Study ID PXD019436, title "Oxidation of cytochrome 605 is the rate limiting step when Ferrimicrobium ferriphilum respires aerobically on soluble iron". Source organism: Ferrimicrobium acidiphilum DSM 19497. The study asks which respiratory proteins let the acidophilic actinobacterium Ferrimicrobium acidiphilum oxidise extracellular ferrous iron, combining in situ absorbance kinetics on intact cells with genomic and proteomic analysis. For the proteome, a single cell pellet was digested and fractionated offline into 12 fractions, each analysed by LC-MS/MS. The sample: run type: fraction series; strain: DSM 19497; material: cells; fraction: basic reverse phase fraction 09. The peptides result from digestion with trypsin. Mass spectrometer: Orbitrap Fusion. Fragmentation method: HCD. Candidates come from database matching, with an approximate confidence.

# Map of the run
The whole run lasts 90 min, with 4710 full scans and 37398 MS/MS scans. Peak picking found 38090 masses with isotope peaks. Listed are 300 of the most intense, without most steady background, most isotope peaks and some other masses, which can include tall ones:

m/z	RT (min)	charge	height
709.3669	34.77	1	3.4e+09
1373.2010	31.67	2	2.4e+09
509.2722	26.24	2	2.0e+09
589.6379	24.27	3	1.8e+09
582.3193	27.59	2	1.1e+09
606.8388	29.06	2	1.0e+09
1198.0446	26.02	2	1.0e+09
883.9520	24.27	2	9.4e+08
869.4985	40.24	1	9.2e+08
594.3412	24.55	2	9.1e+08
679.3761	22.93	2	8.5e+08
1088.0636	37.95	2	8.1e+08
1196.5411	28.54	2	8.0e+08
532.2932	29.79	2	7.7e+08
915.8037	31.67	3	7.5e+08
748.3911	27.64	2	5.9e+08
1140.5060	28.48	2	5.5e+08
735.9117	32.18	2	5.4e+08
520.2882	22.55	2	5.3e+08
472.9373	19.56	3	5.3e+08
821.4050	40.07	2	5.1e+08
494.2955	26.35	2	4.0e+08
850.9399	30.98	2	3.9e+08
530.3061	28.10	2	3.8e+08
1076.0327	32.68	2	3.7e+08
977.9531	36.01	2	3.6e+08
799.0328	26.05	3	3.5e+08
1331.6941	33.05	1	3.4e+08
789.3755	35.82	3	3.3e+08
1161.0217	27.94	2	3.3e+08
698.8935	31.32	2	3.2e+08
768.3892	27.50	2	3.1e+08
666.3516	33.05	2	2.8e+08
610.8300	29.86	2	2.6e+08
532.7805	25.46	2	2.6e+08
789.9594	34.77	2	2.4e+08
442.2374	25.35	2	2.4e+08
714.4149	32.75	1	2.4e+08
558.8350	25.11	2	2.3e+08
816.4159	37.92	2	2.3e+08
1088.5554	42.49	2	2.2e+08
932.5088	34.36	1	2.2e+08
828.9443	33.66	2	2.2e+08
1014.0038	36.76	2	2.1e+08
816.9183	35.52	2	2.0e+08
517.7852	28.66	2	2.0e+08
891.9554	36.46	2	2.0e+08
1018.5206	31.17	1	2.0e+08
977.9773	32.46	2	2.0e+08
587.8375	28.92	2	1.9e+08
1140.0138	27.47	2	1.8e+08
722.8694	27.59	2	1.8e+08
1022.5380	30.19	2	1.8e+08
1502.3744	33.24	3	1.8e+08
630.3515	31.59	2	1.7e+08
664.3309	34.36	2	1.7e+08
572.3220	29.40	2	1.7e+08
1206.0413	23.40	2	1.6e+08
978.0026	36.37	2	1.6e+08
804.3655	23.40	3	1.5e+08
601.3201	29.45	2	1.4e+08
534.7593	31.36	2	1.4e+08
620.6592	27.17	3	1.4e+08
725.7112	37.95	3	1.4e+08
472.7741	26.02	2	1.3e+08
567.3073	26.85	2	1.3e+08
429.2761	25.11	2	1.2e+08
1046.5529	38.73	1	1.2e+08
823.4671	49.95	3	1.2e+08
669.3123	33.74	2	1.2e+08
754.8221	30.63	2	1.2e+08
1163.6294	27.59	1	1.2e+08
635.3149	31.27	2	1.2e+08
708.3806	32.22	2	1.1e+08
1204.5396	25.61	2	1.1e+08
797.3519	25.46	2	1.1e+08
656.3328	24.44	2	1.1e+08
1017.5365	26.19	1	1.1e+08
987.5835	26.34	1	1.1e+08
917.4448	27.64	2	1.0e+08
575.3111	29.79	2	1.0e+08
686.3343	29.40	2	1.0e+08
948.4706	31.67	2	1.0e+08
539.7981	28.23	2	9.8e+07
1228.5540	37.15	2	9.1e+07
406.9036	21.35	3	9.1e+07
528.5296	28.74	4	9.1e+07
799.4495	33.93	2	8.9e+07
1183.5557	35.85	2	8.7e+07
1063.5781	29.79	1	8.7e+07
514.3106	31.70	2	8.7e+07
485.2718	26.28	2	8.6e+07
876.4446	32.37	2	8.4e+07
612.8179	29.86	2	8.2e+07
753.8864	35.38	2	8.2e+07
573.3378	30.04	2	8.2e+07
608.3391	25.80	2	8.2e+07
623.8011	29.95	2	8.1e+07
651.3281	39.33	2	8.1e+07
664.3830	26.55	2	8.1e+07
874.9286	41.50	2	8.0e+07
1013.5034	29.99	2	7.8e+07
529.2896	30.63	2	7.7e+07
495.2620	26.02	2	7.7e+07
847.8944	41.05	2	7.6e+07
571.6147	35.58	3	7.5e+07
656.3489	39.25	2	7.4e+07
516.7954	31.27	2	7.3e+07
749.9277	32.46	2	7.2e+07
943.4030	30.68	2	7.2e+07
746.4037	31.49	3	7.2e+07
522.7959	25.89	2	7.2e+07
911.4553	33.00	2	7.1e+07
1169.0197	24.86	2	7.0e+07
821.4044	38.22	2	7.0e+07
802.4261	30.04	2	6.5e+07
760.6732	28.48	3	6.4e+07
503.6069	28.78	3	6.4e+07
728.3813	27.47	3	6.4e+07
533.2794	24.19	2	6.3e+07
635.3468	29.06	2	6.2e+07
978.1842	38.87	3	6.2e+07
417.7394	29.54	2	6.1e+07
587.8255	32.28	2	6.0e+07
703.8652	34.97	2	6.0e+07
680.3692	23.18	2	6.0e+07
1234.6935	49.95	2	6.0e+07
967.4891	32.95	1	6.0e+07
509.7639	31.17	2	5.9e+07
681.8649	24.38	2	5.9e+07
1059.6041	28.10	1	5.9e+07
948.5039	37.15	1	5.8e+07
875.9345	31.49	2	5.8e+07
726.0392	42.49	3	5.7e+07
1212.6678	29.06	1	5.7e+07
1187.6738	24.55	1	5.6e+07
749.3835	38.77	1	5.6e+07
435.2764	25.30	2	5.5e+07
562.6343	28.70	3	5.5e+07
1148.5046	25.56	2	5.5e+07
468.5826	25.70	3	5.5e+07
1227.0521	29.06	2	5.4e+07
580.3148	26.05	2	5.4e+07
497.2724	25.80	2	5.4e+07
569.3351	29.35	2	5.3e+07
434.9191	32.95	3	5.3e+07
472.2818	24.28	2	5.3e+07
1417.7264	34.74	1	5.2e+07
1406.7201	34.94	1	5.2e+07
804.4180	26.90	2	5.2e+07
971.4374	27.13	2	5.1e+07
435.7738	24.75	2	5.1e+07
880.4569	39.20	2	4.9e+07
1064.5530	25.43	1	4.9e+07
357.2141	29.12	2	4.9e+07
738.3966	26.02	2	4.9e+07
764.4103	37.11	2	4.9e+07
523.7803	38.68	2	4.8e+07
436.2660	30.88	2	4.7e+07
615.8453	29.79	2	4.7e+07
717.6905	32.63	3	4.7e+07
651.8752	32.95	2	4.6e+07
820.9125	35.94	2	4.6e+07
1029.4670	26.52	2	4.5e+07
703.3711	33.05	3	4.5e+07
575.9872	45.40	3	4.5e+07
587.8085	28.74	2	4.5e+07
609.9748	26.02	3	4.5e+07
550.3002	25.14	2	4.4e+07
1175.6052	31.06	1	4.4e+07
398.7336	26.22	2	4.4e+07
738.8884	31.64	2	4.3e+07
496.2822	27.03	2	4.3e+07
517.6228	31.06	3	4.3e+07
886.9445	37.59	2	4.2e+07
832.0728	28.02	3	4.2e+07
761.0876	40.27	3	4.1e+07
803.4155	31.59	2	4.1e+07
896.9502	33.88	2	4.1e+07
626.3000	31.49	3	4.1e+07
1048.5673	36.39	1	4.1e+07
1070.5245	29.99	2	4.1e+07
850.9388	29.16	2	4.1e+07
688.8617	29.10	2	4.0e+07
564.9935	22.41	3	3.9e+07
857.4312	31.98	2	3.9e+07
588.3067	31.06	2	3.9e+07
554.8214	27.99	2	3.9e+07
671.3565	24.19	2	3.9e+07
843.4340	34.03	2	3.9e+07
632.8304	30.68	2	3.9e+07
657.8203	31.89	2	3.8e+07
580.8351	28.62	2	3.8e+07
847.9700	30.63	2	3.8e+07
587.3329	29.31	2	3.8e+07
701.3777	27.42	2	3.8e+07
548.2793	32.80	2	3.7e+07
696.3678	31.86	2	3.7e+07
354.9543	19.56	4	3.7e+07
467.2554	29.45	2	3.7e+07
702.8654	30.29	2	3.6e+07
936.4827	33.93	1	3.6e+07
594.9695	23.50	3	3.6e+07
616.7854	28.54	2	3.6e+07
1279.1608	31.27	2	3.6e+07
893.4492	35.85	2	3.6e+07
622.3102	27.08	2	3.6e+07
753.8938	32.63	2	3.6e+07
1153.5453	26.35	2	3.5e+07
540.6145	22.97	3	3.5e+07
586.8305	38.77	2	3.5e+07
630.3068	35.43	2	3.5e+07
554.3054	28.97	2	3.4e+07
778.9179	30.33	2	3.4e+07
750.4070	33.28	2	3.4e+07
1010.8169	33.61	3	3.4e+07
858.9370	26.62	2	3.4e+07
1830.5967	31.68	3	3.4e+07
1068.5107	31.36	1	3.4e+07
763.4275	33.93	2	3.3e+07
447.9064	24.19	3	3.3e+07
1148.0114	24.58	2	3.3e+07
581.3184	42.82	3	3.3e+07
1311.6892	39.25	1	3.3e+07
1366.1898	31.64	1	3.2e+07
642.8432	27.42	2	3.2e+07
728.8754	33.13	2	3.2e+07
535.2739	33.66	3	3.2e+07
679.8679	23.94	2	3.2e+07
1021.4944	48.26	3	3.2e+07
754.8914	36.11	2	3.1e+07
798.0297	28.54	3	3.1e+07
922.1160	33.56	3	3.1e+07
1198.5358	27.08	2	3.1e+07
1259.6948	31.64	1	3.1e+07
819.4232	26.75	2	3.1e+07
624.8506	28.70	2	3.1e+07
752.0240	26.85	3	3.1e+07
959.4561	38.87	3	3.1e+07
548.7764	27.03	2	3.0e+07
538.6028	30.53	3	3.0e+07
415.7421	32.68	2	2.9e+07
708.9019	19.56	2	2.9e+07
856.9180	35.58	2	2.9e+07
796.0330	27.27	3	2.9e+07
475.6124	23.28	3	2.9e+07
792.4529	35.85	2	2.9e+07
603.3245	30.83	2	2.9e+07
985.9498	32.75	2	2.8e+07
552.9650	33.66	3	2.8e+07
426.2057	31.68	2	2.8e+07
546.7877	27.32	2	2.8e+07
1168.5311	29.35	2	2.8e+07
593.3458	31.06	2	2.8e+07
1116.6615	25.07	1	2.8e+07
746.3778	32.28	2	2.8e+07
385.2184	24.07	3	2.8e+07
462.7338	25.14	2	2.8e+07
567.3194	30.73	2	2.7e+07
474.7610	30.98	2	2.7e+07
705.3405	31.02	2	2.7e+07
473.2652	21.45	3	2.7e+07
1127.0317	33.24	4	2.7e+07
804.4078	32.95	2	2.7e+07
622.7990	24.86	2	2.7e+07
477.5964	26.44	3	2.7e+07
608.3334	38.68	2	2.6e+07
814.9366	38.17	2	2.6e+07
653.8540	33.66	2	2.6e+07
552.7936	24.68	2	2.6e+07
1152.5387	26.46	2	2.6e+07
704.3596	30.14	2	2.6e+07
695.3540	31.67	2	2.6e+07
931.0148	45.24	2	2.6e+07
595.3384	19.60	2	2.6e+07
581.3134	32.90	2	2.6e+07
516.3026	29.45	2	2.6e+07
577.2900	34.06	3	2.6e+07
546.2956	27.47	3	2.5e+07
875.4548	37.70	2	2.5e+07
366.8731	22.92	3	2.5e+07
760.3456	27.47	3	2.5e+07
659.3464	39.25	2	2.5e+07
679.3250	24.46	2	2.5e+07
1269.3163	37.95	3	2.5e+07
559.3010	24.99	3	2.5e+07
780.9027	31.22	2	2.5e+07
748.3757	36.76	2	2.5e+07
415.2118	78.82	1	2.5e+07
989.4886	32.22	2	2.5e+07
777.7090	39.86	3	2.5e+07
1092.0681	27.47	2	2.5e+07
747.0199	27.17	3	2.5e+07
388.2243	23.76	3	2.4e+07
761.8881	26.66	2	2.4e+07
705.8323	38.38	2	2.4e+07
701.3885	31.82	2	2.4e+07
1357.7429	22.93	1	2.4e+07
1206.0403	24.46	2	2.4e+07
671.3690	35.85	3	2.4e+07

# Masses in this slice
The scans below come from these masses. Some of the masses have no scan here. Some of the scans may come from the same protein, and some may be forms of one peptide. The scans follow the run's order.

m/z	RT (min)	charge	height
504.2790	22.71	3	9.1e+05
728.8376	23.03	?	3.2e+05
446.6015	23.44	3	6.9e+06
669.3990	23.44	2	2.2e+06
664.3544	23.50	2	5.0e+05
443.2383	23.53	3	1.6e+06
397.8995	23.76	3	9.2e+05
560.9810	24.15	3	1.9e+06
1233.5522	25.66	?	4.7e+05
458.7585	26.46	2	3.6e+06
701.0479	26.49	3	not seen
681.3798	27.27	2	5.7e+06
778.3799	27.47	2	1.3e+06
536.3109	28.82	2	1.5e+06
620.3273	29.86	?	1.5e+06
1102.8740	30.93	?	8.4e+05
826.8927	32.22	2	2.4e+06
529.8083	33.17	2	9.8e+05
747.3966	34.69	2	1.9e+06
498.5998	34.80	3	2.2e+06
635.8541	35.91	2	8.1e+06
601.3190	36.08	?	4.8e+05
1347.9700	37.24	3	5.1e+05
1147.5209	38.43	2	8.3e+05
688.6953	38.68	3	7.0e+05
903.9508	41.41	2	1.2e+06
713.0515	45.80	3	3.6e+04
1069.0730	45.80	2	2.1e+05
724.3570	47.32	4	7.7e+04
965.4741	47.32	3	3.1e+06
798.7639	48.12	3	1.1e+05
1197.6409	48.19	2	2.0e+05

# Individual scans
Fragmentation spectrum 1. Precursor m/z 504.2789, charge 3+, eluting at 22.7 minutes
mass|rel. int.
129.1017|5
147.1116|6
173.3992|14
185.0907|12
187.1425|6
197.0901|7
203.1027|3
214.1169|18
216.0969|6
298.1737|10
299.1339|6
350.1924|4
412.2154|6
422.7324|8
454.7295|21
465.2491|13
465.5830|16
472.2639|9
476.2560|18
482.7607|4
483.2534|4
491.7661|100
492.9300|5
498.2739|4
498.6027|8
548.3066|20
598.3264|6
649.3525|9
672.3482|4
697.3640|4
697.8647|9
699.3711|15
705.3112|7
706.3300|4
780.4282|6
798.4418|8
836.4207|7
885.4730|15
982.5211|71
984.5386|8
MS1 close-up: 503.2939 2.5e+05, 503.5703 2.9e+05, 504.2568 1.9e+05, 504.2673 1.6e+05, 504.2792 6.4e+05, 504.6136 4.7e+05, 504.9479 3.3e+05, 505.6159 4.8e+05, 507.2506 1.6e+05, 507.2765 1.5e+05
Leading candidate: VNTTLPSVTHASGVK
Posterior probability: 99%
Lower-ranked matches: none found
Fragment matches: y1+ = 147.1116; y6+ = 598.3264; y7+ = 699.3711; y7++ = 350.1924; y8+ = 798.4418; y9+ = 885.4730; y10+ = 982.5211; y10++ = 491.7661; y11++ = 548.3066; y13++ = 649.3525; b2+ = 214.1169; y1-H2O+ = 129.1017; y8-H2O+ = 780.4282; y10-H2O++ = 482.7607; y10-NH3++ = 483.2534; y14-H2O++ = 697.3640; y14-NH3++ = 697.8647; b2-NH3+ = 197.0901; parent-H2O+++ = 498.2739; parent-NH3+++ = 498.6027; internal PS = 185.0907; internal TT = 203.1027; internal NT = 216.0969; internal LPS = 298.1737

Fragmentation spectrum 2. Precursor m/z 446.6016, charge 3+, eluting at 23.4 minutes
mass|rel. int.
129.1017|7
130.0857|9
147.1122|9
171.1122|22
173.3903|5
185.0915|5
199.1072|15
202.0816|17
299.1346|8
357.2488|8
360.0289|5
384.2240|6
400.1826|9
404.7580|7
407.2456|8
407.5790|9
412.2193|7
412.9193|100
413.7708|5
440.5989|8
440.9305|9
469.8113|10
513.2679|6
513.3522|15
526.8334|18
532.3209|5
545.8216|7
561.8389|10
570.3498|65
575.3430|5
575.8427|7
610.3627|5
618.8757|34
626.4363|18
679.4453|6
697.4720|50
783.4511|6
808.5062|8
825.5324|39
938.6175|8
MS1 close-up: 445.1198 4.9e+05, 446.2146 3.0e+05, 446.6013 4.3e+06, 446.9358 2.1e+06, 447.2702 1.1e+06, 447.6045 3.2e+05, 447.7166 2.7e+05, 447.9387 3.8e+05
Leading candidate: TPSNIQAIRPLK
Posterior probability: 99%
Lower-ranked matches: none found
Fragment matches: y1+ = 147.1122; y3+ = 357.2488; y4+ = 513.3522; y5+ = 626.4363; y6+ = 697.4720; y7+ = 825.5324; y8+ = 938.6175; y8++ = 469.8113; y9++ = 526.8334; y10++ = 570.3498; y11++ = 618.8757; y11+++ = 412.9193; b2+ = 199.1072; b4+ = 400.1826; b5+ = 513.2679; y1-H2O+ = 129.1017; y1-NH3+ = 130.0857; y7-NH3+ = 808.5062; y7-NH3++ = 404.7580; y10-NH3++ = 561.8389; y11-NH3++ = 610.3627; a2+ = 171.1122; parent-H2O+++ = 440.5989; parent-NH3+++ = 440.9305; internal PS = 185.0915; internal SN = 202.0816; internal PSN = 299.1346; internal PSNI = 412.2193

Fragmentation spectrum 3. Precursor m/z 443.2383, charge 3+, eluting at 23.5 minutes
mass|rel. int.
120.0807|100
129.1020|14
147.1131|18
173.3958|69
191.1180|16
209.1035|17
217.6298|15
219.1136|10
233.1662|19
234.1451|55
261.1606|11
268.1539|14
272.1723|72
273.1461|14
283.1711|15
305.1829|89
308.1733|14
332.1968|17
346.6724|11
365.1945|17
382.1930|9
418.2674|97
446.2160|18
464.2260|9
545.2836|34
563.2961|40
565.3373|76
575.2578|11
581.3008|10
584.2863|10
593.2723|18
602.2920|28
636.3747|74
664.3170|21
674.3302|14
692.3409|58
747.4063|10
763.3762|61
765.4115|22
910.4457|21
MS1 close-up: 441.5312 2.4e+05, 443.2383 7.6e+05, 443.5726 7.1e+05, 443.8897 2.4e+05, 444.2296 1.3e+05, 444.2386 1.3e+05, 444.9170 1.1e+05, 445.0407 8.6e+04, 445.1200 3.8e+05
Leading candidate: VAHGPTQ[+0.9840]AFLASK
Posterior probability: 99%
Lower-ranked matches: none found
Fragment matches: y1+ = 147.1131; y2+ = 234.1451; y3+ = 305.1829; y4+ = 418.2674; y5+ = 565.3373; y5++ = 283.1711; y6+ = 636.3747; y7+ = 765.4115; b3+ = 308.1733; b4+ = 365.1945; b6+ = 563.2961; b7+ = 692.3409; b7++ = 346.6724; b8+ = 763.3762; b8++ = 382.1930; b9+ = 910.4457; y1-H2O+ = 129.1020; y7-H2O+ = 747.4063; b6-H2O+ = 545.2836; b6-H2O++ = 273.1461; b7-H2O+ = 674.3302; internal AF-CO = 191.1180; internal AH = 209.1035; internal AF = 219.1136; internal FL-CO = 233.1662; internal FL = 261.1606; internal AFL = 332.1968; immonium F = 120.0807

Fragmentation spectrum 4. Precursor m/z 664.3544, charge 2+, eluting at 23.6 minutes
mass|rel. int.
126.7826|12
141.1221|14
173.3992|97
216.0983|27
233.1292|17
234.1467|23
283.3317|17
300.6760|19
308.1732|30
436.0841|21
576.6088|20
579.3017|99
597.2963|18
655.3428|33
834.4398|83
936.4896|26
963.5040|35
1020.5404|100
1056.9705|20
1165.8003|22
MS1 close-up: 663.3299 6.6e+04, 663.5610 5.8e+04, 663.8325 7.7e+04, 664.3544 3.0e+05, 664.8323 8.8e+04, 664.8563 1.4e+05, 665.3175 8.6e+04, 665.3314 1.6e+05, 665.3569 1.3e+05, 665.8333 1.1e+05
Leading candidate: VAHGPTQ[+0.9840]AFLASK
Posterior probability: 80%
Lower-ranked matches: none found
Fragment matches: y2+ = 234.1467; y9+ = 963.5040; y10+ = 1020.5404; y11++ = 579.3017; b3+ = 308.1732; parent-H2O++ = 655.3428

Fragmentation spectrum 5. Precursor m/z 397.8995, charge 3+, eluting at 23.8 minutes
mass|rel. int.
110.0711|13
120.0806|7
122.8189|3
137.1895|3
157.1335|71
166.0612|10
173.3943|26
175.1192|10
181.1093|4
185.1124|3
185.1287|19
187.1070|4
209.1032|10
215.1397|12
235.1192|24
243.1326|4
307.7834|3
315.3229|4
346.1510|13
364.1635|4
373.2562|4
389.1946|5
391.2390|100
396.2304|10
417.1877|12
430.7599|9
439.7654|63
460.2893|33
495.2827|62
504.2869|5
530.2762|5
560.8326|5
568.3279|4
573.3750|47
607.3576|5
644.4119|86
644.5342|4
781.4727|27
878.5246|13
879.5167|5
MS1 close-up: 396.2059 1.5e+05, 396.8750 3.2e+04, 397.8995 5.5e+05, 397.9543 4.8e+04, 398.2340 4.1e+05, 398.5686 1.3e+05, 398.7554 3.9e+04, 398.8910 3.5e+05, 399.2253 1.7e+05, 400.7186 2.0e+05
Leading candidate: ALEPHAISVVR
Posterior probability: 99%
Lower-ranked matches: none found
Fragment matches: y1+ = 175.1192; y3+ = 373.2562; y4+ = 460.2893; y5+ = 573.3750; y6+ = 644.4119; y7+ = 781.4727; y7++ = 391.2390; y8+ = 878.5246; y8++ = 439.7654; y9++ = 504.2869; y10++ = 560.8326; b2+ = 185.1287; y8-H2O++ = 430.7599; y9-H2O++ = 495.2827; b5-H2O+ = 530.2762; a2+ = 157.1335; internal HA-CO = 181.1093; internal SV = 187.1070; internal HA = 209.1032; internal LE-CO = 215.1397; internal PH = 235.1192; internal LE = 243.1326; internal EPH-H2O = 346.1510; internal EPH = 364.1635; immonium H = 110.0711

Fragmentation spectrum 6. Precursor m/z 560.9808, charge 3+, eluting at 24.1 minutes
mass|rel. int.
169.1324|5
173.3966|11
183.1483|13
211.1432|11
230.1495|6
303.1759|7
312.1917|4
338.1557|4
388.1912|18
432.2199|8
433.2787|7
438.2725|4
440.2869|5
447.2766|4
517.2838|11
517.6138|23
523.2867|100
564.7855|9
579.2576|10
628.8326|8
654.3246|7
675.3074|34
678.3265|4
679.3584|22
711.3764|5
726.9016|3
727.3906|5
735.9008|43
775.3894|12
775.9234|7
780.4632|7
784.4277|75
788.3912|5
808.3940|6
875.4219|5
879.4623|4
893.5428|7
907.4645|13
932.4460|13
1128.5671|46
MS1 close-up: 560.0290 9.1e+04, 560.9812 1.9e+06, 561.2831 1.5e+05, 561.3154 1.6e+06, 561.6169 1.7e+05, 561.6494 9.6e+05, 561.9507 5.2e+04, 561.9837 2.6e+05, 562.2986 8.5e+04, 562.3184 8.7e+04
Leading candidate: IPLTKPVGSLNEEQR
Posterior probability: 99%
Lower-ranked matches: none found
Fragment matches: y2+ = 303.1759; y3+ = 432.2199; y5+ = 675.3074; y5++ = 338.1557; y6+ = 788.3912; y7+ = 875.4219; y8+ = 932.4460; y10+ = 1128.5671; y10++ = 564.7855; y11++ = 628.8326; y12++ = 679.3584; y13++ = 735.9008; y14++ = 784.4277; y14+++ = 523.2867; b2+ = 211.1432; b9+ = 893.5428; b9++ = 447.2766; y13-H2O++ = 726.9016; y13-NH3++ = 727.3906; y14-NH3++ = 775.9234; b9-H2O++ = 438.2725; a2+ = 183.1483; internal TK = 230.1495; internal PLT = 312.1917; internal PLTK = 440.2869

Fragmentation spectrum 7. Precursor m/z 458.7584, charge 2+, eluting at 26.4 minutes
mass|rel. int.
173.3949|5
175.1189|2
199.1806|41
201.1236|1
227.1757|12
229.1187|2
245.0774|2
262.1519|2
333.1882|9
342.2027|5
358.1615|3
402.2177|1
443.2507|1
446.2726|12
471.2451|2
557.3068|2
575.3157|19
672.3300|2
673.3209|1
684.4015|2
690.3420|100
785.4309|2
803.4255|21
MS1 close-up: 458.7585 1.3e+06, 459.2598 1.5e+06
Leading candidate: LLDELASR
Posterior probability: 99%
Lower-ranked matches: none found
Fragment matches: y1+ = 175.1189; y2+ = 262.1519; y3+ = 333.1882; y4+ = 446.2726; y5+ = 575.3157; y6+ = 690.3420; y7+ = 803.4255; y7++ = 402.2177; b2+ = 227.1757; b3+ = 342.2027; b4+ = 471.2451; y5-H2O+ = 557.3068; y6-H2O+ = 672.3300; y6-NH3+ = 673.3209; a2+ = 199.1806; a4+ = 443.2507; internal LD-CO = 201.1236; internal LD = 229.1187; internal DE = 245.0774; internal LDE = 358.1615

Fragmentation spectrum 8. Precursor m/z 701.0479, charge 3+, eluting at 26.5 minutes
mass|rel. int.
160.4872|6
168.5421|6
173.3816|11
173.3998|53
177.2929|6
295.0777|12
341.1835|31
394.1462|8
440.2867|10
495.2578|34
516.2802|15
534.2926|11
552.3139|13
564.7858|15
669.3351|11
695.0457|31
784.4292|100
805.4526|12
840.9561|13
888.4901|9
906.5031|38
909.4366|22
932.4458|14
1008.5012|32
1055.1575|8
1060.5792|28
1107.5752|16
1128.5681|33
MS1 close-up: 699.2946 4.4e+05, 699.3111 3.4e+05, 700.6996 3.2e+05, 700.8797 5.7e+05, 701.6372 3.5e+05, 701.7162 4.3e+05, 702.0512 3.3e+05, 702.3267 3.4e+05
Compared with scan 6, this peptide measures about 420.20 Da heavier. Shared peaks include scan 6's y8+, y10+, y10++ and y14++.
Leading candidate: EYKIPLTKPVGSLNEEQR
Posterior probability: 60%
Lower-ranked matches: none found
Fragment matches: y8+ = 932.4458; y10+ = 1128.5681; y10++ = 564.7858; y14++ = 784.4292; b4+ = 534.2926; b4-H2O+ = 516.2802; parent-H2O+++ = 695.0457; internal PVGS = 341.1835; internal PLTK = 440.2867
Likely also present: M[+15.9949]M[+15.9949]VVDADFSVQK [z=2] - b2+ = 295.0777; b3+ = 394.1462; y8+ = 909.4366; y9+ = 1008.5012; y10+ = 1107.5752

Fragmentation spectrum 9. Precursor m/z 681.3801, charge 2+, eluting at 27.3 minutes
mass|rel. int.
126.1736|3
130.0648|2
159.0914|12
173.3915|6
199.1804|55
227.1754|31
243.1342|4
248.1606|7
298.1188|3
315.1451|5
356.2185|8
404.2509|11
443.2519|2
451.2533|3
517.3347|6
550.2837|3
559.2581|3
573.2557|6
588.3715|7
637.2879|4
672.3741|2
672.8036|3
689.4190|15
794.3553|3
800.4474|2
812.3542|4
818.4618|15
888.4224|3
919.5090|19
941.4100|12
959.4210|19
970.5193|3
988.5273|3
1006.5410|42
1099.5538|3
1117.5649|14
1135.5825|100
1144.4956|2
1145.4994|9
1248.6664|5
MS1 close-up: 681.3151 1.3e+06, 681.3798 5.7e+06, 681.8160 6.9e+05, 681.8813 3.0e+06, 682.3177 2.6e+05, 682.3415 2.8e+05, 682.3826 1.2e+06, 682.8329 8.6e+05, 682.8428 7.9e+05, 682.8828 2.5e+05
Leading candidate: LIESTETALGVTK
Posterior probability: 99%
Lower-ranked matches: none found
Fragment matches: y2+ = 248.1606; y4+ = 404.2509; y5+ = 517.3347; y6+ = 588.3715; y7+ = 689.4190; y8+ = 818.4618; y9+ = 919.5090; y10+ = 1006.5410; y11+ = 1135.5825; y12+ = 1248.6664; b2+ = 227.1754; b3+ = 356.2185; b4+ = 443.2519; y8-H2O+ = 800.4474; y9-H2O++ = 451.2533; y10-H2O+ = 988.5273; y11-H2O+ = 1117.5649; a2+ = 199.1804; parent-H2O++ = 672.3741; internal IE = 243.1342

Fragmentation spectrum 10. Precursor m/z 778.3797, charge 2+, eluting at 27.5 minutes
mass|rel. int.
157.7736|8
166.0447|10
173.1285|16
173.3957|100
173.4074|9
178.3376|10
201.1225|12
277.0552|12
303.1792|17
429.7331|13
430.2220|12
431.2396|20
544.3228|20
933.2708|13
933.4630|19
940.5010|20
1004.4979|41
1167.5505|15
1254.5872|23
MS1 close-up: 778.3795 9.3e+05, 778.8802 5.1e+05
Leading candidate: SLTSYAM[+15.9949]NQLQQR
Posterior probability: 99%
Lower-ranked matches: none found
Fragment matches: y2+ = 303.1792; y3+ = 431.2396; y4+ = 544.3228; y7+ = 933.4630; y8+ = 1004.4979; y9+ = 1167.5505; y10+ = 1254.5872; b2+ = 201.1225; y8-CH4SO+ = 940.5010; a2+ = 173.1285

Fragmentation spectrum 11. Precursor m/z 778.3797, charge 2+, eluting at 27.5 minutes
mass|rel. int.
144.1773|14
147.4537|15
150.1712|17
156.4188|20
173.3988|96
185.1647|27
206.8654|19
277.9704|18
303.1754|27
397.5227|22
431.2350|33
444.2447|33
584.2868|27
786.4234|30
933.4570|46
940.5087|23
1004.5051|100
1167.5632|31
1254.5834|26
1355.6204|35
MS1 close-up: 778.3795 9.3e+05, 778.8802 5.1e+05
Same precursor as scan 10 and at about the same time. Shared peaks include scan 10's y2+, y3+, y7+, y8+, y9+ and y10+.
Leading candidate: SLTSYAM[+15.9949]NQLQQR
Posterior probability: 99%
Lower-ranked matches: none found
Fragment matches: y2+ = 303.1754; y3+ = 431.2350; y6+ = 786.4234; y7+ = 933.4570; y8+ = 1004.5051; y9+ = 1167.5632; y9++ = 584.2868; y10+ = 1254.5834; y11+ = 1355.6204

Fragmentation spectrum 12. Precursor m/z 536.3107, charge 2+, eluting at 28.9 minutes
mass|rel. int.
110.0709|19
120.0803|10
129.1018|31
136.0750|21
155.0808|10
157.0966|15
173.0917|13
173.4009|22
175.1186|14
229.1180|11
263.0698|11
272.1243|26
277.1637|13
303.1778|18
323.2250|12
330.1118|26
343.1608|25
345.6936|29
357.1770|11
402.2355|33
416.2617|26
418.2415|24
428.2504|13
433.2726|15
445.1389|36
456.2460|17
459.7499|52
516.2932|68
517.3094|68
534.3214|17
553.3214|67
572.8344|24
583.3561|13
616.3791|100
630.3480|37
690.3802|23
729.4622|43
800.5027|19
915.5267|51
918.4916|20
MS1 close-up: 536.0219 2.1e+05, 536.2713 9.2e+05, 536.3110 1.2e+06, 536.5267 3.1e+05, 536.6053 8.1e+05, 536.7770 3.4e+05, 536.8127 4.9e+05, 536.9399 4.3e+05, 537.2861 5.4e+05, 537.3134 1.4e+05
Leading candidate: GVDALVVATAR
Posterior probability: 99%
Lower-ranked matches: none found
Fragment matches: y1+ = 175.1186; y4+ = 418.2415; y5+ = 517.3094; y6+ = 616.3791; y7+ = 729.4622; y8+ = 800.5027; y9+ = 915.5267; b2+ = 157.0966; b3+ = 272.1243; b4+ = 343.1608; b5+ = 456.2460; a2+ = 129.1018; a5+ = 428.2504

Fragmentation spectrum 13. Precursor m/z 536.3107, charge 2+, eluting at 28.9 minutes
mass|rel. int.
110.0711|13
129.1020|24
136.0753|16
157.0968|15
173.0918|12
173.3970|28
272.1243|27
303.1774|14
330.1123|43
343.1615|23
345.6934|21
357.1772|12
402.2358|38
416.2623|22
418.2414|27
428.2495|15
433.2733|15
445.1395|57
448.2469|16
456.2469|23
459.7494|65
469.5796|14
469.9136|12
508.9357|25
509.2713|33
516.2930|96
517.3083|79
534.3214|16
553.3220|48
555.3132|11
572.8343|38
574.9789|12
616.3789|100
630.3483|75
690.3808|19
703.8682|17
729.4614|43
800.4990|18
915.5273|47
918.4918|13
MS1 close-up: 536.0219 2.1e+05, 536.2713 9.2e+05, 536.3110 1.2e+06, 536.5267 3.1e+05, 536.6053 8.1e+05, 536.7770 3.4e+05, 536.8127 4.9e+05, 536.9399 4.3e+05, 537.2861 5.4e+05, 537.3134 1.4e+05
The same precursor as scan 12 and at about the same time. Recurring here: scan 12's b4+, b5+, y4+, y5+, y6+, y7+, y8+ and y9+.
Leading candidate: GVDALVVATAR
Posterior probability: 99%
Lower-ranked matches: none found
Fragment matches: y4+ = 418.2414; y5+ = 517.3083; y6+ = 616.3789; y7+ = 729.4614; y8+ = 800.4990; y9+ = 915.5273; b2+ = 157.0968; b3+ = 272.1243; b4+ = 343.1615; b5+ = 456.2469; b6+ = 555.3132; a2+ = 129.1020; a5+ = 428.2495

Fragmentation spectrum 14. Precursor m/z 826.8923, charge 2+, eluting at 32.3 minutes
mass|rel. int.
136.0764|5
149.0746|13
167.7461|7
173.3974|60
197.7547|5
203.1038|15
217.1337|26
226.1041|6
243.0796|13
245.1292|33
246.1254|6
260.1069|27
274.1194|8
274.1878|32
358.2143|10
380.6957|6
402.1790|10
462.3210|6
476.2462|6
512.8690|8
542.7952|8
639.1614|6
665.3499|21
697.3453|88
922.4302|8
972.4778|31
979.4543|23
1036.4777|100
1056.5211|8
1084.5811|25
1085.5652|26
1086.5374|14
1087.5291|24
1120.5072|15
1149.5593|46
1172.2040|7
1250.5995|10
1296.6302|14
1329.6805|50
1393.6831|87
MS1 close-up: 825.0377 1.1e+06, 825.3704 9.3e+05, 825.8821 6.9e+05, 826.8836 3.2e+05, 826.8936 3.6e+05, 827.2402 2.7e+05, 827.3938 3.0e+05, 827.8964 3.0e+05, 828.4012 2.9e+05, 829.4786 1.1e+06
Leading candidate: MQPFLGGGEM[+15.9949]ISDVR
Posterior probability: 99%
Lower-ranked matches: none found
Fragment matches: y2+ = 274.1878; y4+ = 476.2462; y8+ = 922.4302; y9+ = 979.4543; y10+ = 1036.4777; y11+ = 1149.5593; y12+ = 1296.6302; y13+ = 1393.6831; y13++ = 697.3453; b2+ = 260.1069; y10-CH4SO+ = 972.4778; y11-CH4SO+ = 1085.5652; y13-CH4SO+ = 1329.6805; y13-CH4SO++ = 665.3499; b2-NH3+ = 243.0796; internal PF-CO = 217.1337; internal PF = 245.1292; internal PFL = 358.2143

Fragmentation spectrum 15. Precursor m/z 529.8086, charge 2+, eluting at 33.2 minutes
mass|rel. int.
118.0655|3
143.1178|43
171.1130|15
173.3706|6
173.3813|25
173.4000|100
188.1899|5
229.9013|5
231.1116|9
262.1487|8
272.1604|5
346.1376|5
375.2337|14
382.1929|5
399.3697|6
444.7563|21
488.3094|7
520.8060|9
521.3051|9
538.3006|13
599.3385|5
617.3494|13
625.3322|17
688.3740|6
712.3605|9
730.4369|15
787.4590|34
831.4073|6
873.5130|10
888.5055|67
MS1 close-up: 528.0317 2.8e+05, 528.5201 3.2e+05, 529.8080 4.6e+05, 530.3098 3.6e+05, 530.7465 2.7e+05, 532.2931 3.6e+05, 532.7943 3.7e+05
Leading candidate: GITGLELIDK
Posterior probability: 99%
Lower-ranked matches: none found
Fragment matches: y4+ = 488.3094; y5+ = 617.3494; y6+ = 730.4369; y7+ = 787.4590; y8+ = 888.5055; y8++ = 444.7563; b2+ = 171.1130; b3+ = 272.1604; y5-H2O+ = 599.3385; a2+ = 143.1178; parent-H2O++ = 520.8060; parent-H2O++ isotope = 521.3051

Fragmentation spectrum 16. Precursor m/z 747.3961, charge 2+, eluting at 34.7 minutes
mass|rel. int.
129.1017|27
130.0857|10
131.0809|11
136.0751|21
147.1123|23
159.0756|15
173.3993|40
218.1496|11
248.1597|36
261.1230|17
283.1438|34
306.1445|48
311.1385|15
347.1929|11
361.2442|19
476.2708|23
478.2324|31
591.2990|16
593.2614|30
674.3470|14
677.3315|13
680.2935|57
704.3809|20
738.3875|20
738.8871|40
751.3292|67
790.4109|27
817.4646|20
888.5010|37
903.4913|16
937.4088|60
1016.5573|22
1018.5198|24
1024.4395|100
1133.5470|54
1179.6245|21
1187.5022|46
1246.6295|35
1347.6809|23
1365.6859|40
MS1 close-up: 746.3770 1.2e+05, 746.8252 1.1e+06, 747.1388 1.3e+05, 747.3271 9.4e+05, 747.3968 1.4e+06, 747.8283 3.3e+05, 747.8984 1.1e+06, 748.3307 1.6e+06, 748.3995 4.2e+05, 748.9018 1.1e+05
Leading candidate: KGEYQALLDDLTK
Posterior probability: 99%
Lower-ranked matches: none found
Fragment matches: y1+ = 147.1123; y2+ = 248.1597; y3+ = 361.2442; y4+ = 476.2708; y5+ = 591.2990; y6+ = 704.3809; y7+ = 817.4646; y8+ = 888.5010; y9+ = 1016.5573; y10+ = 1179.6245; y12+ = 1365.6859; b4+ = 478.2324; b6+ = 677.3315; b7+ = 790.4109; b8+ = 903.4913; b9+ = 1018.5198; b10+ = 1133.5470; b11+ = 1246.6295; b12+ = 1347.6809; b12++ = 674.3470; y1-H2O+ = 129.1017; y1-NH3+ = 130.0857; parent-H2O++ = 738.3875; parent-NH3++ = 738.8871; immonium Y = 136.0751

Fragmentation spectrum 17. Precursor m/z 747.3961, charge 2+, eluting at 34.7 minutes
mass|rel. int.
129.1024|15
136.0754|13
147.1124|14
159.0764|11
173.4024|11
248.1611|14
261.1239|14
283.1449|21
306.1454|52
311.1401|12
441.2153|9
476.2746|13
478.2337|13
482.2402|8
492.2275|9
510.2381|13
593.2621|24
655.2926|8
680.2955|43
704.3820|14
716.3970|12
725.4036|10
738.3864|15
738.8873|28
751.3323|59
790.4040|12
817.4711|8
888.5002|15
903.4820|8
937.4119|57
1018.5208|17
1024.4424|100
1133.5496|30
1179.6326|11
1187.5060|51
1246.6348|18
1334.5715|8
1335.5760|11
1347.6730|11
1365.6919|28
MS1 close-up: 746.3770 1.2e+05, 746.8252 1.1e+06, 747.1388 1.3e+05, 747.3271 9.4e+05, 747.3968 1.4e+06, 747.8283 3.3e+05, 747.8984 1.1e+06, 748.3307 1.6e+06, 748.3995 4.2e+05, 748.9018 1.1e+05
Same precursor as scan 16 and at about the same time. Shared peaks include that scan's y1+, y2+, y4+, y6+, y7+, y8+, y10+ and y12+.
Leading candidate: KGEYQALLDDLTK
Posterior probability: 99%
Lower-ranked matches: none found
Fragment matches: y1+ = 147.1124; y2+ = 248.1611; y4+ = 476.2746; y6+ = 704.3820; y7+ = 817.4711; y8+ = 888.5002; y10+ = 1179.6326; y12+ = 1365.6919; b4+ = 478.2337; b7+ = 790.4040; b8+ = 903.4820; b9+ = 1018.5208; b10+ = 1133.5496; b11+ = 1246.6348; b12+ = 1347.6730; y1-H2O+ = 129.1024; parent-H2O++ = 738.3864; parent-NH3++ = 738.8873; immonium Y = 136.0754

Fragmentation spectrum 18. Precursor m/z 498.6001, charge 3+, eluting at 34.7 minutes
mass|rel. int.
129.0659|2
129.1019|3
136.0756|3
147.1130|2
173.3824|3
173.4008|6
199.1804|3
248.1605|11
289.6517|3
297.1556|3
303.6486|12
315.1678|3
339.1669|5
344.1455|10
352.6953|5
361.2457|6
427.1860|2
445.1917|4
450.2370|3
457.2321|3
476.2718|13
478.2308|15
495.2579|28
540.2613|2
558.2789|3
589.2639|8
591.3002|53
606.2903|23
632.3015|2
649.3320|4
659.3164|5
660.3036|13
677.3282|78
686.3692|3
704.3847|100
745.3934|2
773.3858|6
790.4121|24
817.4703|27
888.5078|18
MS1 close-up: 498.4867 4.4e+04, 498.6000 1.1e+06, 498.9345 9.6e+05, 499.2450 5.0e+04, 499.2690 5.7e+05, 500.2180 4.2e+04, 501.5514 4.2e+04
Same neutral mass as scan 16, at another charge and at about the same time. Shared peaks include scan 16's y1+, y2+, y3+, y4+, y5+, y6+, y7+ and y8+.
Leading candidate: KGEYQALLDDLTK
Posterior probability: 99%
Lower-ranked matches: none found
Fragment matches: y1+ = 147.1130; y2+ = 248.1605; y3+ = 361.2457; y4+ = 476.2718; y5+ = 591.3002; y6+ = 704.3847; y6++ = 352.6953; y7+ = 817.4703; y8+ = 888.5078; b3+ = 315.1678; b4+ = 478.2308; b5+ = 606.2903; b5++ = 303.6486; b6+ = 677.3282; b6++ = 339.1669; b7+ = 790.4121; y1-H2O+ = 129.1019; y6-H2O+ = 686.3692; b3-H2O+ = 297.1556; b5-NH3+ = 589.2639; b6-H2O+ = 659.3164; b6-NH3+ = 660.3036; b7-NH3+ = 773.3858; b10-H2O++ = 558.2789; a4+ = 450.2370; a6+ = 649.3320; internal LDD = 344.1455; internal DDLT = 445.1917; internal LLDD = 457.2321; immonium Y = 136.0756

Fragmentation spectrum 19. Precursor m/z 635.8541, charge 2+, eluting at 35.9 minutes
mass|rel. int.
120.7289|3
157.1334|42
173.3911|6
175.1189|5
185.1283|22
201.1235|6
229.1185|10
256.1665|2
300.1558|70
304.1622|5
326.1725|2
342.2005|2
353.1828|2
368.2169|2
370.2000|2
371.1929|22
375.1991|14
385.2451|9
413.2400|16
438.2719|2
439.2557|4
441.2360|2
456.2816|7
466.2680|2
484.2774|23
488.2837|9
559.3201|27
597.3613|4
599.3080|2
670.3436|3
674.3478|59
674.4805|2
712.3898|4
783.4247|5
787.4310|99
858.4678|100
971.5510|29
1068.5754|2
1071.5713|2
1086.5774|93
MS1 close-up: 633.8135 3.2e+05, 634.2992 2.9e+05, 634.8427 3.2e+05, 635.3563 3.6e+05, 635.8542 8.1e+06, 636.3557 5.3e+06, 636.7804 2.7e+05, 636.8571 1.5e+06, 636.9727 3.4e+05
Leading candidate: AIDLALDAIAER
Posterior probability: 99%
Lower-ranked matches: none found
Fragment matches: y1+ = 175.1189; y2+ = 304.1622; y3+ = 375.1991; y4+ = 488.2837; y5+ = 559.3201; y6+ = 674.3478; y7+ = 787.4310; y8+ = 858.4678; y9+ = 971.5510; y10+ = 1086.5774; b2+ = 185.1283; b3+ = 300.1558; b4+ = 413.2400; b5+ = 484.2774; b6+ = 597.3613; b7+ = 712.3898; b8+ = 783.4247; y10-H2O+ = 1068.5754; b5-H2O+ = 466.2680; a2+ = 157.1334; a4+ = 385.2451; a5+ = 456.2816; internal ID-CO = 201.1235; internal ID = 229.1185; internal AIA = 256.1665; internal IDL = 342.2005; internal ALDA = 371.1929

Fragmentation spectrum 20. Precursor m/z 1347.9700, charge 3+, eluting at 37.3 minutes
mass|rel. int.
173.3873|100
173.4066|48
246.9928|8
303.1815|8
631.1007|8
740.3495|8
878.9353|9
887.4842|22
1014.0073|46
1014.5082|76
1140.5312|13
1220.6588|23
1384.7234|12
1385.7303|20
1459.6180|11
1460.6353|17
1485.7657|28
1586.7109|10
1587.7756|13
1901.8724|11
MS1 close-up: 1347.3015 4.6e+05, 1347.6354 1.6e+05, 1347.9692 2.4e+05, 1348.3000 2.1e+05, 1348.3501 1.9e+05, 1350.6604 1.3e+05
Leading candidate: unidentified

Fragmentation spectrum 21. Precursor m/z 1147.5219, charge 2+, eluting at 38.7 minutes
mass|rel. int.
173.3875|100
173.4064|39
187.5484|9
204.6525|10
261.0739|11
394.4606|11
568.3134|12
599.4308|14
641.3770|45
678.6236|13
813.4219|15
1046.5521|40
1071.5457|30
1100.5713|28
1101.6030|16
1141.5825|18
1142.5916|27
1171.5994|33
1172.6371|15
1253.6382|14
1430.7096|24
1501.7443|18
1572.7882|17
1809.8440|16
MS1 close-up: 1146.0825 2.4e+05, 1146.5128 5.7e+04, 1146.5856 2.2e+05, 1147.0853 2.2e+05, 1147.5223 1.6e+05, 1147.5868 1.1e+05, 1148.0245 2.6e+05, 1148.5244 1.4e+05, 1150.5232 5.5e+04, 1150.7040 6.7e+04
Leading candidate: DQDFSEAAC[+57.0215]VASSLGDPGQLAR
Posterior probability: 90%
Lower-ranked matches: none found
Fragment matches: y6+ = 641.3770; y8+ = 813.4219; y11+ = 1100.5713; y12+ = 1171.5994; y14+ = 1430.7096; y15+ = 1501.7443; y16+ = 1572.7882

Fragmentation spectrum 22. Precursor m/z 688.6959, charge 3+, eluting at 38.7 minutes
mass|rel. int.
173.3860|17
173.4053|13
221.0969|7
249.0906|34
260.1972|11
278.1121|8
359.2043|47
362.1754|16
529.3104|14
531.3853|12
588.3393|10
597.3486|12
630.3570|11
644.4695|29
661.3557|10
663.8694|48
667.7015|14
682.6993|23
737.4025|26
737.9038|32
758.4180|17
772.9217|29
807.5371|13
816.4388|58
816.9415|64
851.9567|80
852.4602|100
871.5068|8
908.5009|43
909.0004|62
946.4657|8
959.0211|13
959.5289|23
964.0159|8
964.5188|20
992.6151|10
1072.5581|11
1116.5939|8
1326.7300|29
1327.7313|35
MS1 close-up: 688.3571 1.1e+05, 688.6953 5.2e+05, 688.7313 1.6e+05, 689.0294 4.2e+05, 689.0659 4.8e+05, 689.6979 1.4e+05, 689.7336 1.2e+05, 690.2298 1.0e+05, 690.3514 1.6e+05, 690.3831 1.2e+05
Leading candidate: M[+15.9949]TLASAFPLEEELRAEIK
Posterior probability: 99%
Lower-ranked matches: none found
Fragment matches: y2+ = 260.1972; y9+ = 1116.5939; y11+ = 1326.7300; y11++ = 663.8694; y12++ = 737.4025; y13++ = 772.9217; y14++ = 816.4388; y15++ = 851.9567; y16++ = 908.5009; y17++ = 959.0211; b2+ = 249.0906; b3+ = 362.1754; a2+ = 221.0969; parent-H2O+++ = 682.6993; y12++ isotope = 737.9038; y14++ isotope = 816.9415; y15++ isotope = 852.4602; y16++ isotope = 909.0004; y17++ isotope = 959.5289; y11+ isotope = 1327.7313

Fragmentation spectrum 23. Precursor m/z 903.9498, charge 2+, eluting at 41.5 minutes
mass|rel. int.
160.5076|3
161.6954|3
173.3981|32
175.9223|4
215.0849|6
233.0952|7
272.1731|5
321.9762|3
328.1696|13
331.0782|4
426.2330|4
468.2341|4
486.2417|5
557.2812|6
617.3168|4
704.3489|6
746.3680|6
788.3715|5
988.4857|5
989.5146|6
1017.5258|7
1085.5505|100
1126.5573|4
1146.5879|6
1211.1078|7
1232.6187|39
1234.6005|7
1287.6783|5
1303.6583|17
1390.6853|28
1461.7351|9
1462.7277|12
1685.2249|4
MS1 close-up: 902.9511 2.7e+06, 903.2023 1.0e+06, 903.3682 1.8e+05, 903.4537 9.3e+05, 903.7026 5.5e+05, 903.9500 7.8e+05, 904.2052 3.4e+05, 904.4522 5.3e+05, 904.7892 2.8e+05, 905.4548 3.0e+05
Leading candidate: MTLASAFPLEEELRAE
Posterior probability: 99%
Lower-ranked matches: none found
Fragment matches: y5+ = 617.3168; y6+ = 746.3680; y8+ = 988.4857; y9+ = 1085.5505; y10+ = 1232.6187; y11+ = 1303.6583; y12+ = 1390.6853; y13+ = 1461.7351; b2+ = 233.0952; b2-H2O+ = 215.0849; b3-H2O+ = 328.1696; b5-H2O+ = 486.2417; b6-H2O+ = 557.2812; b7-H2O+ = 704.3489; y13+ isotope = 1462.7277

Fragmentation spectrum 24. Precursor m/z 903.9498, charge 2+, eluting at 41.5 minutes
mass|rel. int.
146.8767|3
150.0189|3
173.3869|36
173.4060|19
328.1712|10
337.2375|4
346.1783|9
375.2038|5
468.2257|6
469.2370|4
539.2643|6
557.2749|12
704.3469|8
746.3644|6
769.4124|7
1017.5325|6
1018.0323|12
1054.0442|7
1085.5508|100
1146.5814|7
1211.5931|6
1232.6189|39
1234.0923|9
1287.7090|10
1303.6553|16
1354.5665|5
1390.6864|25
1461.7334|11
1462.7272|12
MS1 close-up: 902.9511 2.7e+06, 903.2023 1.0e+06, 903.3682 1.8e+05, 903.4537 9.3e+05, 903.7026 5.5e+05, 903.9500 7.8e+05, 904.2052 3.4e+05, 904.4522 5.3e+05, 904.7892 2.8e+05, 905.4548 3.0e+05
The same precursor as scan 23 and at about the same time. Recurring here: that scan's y6+, y9+, y10+, y11+, y12+ and y13+.
Leading candidate: MTLASAFPLEEELRAE
Posterior probability: 90%
Lower-ranked matches: none found
Fragment matches: y3+ = 375.2038; y6+ = 746.3644; y9+ = 1085.5508; y10+ = 1232.6189; y11+ = 1303.6553; y12+ = 1390.6864; y13+ = 1461.7334; b3+ = 346.1783; b3-H2O+ = 328.1712; b6-H2O+ = 557.2749; b7-H2O+ = 704.3469; y13+ isotope = 1462.7272

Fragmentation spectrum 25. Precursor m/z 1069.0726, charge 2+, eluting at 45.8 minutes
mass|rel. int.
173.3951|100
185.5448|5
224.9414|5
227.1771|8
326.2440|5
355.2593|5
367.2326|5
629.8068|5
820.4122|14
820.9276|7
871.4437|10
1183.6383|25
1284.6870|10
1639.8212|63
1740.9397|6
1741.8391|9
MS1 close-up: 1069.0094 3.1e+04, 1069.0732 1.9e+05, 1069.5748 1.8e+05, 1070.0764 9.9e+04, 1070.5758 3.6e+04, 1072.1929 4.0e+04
Leading candidate: LLVATPEETPIEEALDLAGR
Posterior probability: 90%
Lower-ranked matches: none found
Fragment matches: y11+ = 1183.6383; y12+ = 1284.6870; y15+ = 1639.8212; y15++ = 820.4122; b2+ = 227.1771; b3+ = 326.2440

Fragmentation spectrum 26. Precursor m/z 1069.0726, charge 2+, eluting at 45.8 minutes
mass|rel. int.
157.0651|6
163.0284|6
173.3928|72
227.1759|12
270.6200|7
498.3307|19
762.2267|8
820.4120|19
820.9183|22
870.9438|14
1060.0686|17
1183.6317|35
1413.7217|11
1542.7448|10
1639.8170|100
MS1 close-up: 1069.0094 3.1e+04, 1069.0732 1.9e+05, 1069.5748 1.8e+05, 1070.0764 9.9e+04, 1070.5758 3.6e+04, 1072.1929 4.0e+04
The same precursor as scan 25 and at about the same time. The peaks in common include scan 25's b2+, y11+, y15+ and y15++.
Leading candidate: LLVATPEETPIEEALDLAGR
Posterior probability: 90%
Lower-ranked matches: none found
Fragment matches: y11+ = 1183.6317; y13+ = 1413.7217; y15+ = 1639.8170; y15++ = 820.4120; y16++ = 870.9438; b2+ = 227.1759; b5+ = 498.3307; parent-H2O++ = 1060.0686; y15++ isotope = 820.9183

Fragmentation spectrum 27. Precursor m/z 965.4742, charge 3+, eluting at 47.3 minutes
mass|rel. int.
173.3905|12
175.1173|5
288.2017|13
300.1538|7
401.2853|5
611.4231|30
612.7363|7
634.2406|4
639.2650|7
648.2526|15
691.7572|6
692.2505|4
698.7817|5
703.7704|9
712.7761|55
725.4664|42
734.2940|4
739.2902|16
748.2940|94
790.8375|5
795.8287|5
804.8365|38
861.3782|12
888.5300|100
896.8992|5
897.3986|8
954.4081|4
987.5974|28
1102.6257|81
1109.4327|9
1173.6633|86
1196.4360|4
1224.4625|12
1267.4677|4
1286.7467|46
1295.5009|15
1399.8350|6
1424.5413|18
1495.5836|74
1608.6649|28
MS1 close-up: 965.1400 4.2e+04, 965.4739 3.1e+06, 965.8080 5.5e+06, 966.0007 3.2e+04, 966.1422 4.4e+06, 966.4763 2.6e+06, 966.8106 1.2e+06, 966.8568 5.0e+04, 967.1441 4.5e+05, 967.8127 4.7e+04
Leading candidate: DLSDAHPEDEDAEAILADVYNPLILR
Posterior probability: 99%
Lower-ranked matches: none found
Fragment matches: y1+ = 175.1173; y2+ = 288.2017; y3+ = 401.2853; y5+ = 611.4231; y6+ = 725.4664; y7+ = 888.5300; y8+ = 987.5974; y9+ = 1102.6257; y10+ = 1173.6633; y11+ = 1286.7467; y12+ = 1399.8350; b10+ = 1109.4327; b11+ = 1224.4625; b11++ = 612.7363; b12+ = 1295.5009; b12++ = 648.2526; b13+ = 1424.5413; b13++ = 712.7761; b14+ = 1495.5836; b14++ = 748.2940; b15+ = 1608.6649; b15++ = 804.8365; b16++ = 861.3782; b17++ = 896.8992; b18++ = 954.4081; b13-H2O++ = 703.7704; b14-H2O++ = 739.2902; b15-H2O++ = 795.8287; internal LAD = 300.1538; b17++ isotope = 897.3986

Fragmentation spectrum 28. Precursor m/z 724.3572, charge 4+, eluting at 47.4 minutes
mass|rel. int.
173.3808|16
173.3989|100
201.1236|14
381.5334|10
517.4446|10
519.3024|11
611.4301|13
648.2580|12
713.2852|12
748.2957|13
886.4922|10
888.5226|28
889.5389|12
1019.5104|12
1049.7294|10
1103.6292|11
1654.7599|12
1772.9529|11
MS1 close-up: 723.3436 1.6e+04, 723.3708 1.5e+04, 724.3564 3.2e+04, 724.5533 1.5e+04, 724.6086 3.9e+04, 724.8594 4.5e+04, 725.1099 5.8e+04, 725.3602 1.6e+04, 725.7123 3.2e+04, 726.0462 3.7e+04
Same neutral mass as scan 27, at another charge and at about the same time. Shared peaks include scan 27's b12++, b14++, y5+ and y7+.
Leading candidate: DLSDAHPEDEDAEAILADVYNPLILR
Posterior probability: 60%
Lower-ranked matches: none found
Fragment matches: y5+ = 611.4301; y7+ = 888.5226; b12++ = 648.2580; b14++ = 748.2957; a2+ = 201.1236

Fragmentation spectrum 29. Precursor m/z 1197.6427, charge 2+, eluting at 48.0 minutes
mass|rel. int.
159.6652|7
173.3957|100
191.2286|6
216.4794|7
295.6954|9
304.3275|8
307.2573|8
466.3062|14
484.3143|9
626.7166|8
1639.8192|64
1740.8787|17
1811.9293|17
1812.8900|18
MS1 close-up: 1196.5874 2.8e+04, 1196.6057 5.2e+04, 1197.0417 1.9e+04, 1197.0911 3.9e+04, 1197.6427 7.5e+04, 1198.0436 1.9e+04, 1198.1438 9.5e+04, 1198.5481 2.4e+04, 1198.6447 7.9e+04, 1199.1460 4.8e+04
Leading candidate: SVALLVATPEETPIEEALDLAGR
Posterior probability: 60%
Lower-ranked matches: none found
Fragment matches: y15+ = 1639.8192; y16+ = 1740.8787; y17+ = 1811.9293; b5+ = 484.3143; b5-H2O+ = 466.3062

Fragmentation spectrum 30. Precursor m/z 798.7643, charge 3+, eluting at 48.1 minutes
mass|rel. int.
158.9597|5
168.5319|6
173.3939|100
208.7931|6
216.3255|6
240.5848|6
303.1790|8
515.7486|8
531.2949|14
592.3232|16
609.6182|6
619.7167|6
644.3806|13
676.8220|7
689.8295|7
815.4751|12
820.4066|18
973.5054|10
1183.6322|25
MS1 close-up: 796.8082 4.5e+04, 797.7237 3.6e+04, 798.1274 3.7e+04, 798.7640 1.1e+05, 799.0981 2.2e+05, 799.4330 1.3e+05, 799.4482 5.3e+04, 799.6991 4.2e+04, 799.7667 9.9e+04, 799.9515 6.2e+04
Leading candidate: SVALLVATPEETPIEEALDLAGR
Posterior probability: 90%
Lower-ranked matches: none found
Fragment matches: y3+ = 303.1790; y5+ = 531.2949; y6+ = 644.3806; y9+ = 973.5054; y11+ = 1183.6322; y11++ = 592.3232; y15++ = 820.4066

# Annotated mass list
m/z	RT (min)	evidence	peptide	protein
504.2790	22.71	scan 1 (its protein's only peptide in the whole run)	VNTTLPSVTHASGVK	ydfJ (rests on one peptide)
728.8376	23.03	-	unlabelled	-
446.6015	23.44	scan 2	TPSNIQAIRPLK	mreB1
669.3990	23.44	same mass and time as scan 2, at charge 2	TPSNIQAIRPLK	mreB1
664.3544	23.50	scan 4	VAHGPTQ[+0.9840]AFLASK (uncertain)	paaG1, if the peptide is right
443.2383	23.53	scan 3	VAHGPTQ[+0.9840]AFLASK	paaG1
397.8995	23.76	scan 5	ALEPHAISVVR	glmM
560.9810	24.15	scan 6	IPLTKPVGSLNEEQR	uvrA
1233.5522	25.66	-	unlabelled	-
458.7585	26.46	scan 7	LLDELASR	Phosphorylated carbohydrates phosphatase (A0A0D8FU21)
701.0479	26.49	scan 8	EYKIPLTKPVGSLNEEQR (uncertain)	uvrA, if the peptide is right
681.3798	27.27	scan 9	LIESTETALGVTK	uvrA
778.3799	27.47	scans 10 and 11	SLTSYAM[+15.9949]NQLQQR	sufS
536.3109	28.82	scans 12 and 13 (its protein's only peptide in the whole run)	GVDALVVATAR	rbsR (rests on one peptide)
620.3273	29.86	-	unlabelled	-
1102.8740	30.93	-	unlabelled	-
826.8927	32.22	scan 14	MQPFLGGGEM[+15.9949]ISDVR	sufS
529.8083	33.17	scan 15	GITGLELIDK	uvrA
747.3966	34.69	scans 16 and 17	KGEYQALLDDLTK	uvrA
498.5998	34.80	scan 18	KGEYQALLDDLTK	uvrA
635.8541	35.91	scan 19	AIDLALDAIAER	paaG1
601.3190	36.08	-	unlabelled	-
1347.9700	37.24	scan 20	unlabelled	-
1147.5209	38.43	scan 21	DQDFSEAAC[+57.0215]VASSLGDPGQLAR	Phosphorylated carbohydrates phosphatase (A0A0D8FU21)
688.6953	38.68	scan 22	M[+15.9949]TLASAFPLEEELRAEIK	mreB1
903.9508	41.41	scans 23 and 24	MTLASAFPLEEELRAE	mreB1
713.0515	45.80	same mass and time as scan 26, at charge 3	LLVATPEETPIEEALDLAGR	arsA3
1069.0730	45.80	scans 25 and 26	LLVATPEETPIEEALDLAGR	arsA3
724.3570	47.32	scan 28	DLSDAHPEDEDAEAILADVYNPLILR (uncertain)	paaG1, if the peptide is right
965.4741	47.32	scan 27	DLSDAHPEDEDAEAILADVYNPLILR	paaG1
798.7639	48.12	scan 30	SVALLVATPEETPIEEALDLAGR	arsA3
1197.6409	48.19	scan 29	SVALLVATPEETPIEEALDLAGR (uncertain)	arsA3, if the peptide is right

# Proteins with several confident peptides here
- Scans 2, 22, 23 and 24: 3 peptides of Cell shape-determining protein MreB (mreB1, A0A0D8FY42). These scans cover residues 62-73 and 215-232 of its 343 residues.
- Scans 3, 19 and 27: 3 peptides of 1,2-epoxyphenylacetyl-CoA isomerase (paaG1, A0A0D8FU83). These scans cover residues 46-57, 76-101 and 207-219 of its 268 residues. Scans 4 and 28 may belong here too.
- Scans 6, 9, 15, 16, 17 and 18: 4 peptides of UvrABC system protein A (uvrA, A0A0D8FX64). These scans cover residues 160-172, 220-232, 336-350 and 678-687 of its 946 residues. Scan 8 may belong here too.
- Scans 7 and 21: 2 peptides of Phosphorylated carbohydrates phosphatase (FEAC_25140, A0A0D8FU21). These scans cover residues 104-111 and 205-226 of its 251 residues.
- Scans 10, 11 and 14: 2 peptides of Cysteine desulfurase (sufS, A0A0D8FY97). These scans cover residues 251-265 and 312-324 of its 416 residues.
- Scans 25, 26 and 30: 2 peptides of Arsenical pump-driving ATPase (arsA3, A0A0D8FSW4). These scans cover residues 181-203 of its 308 residues. Scan 29 may belong here too.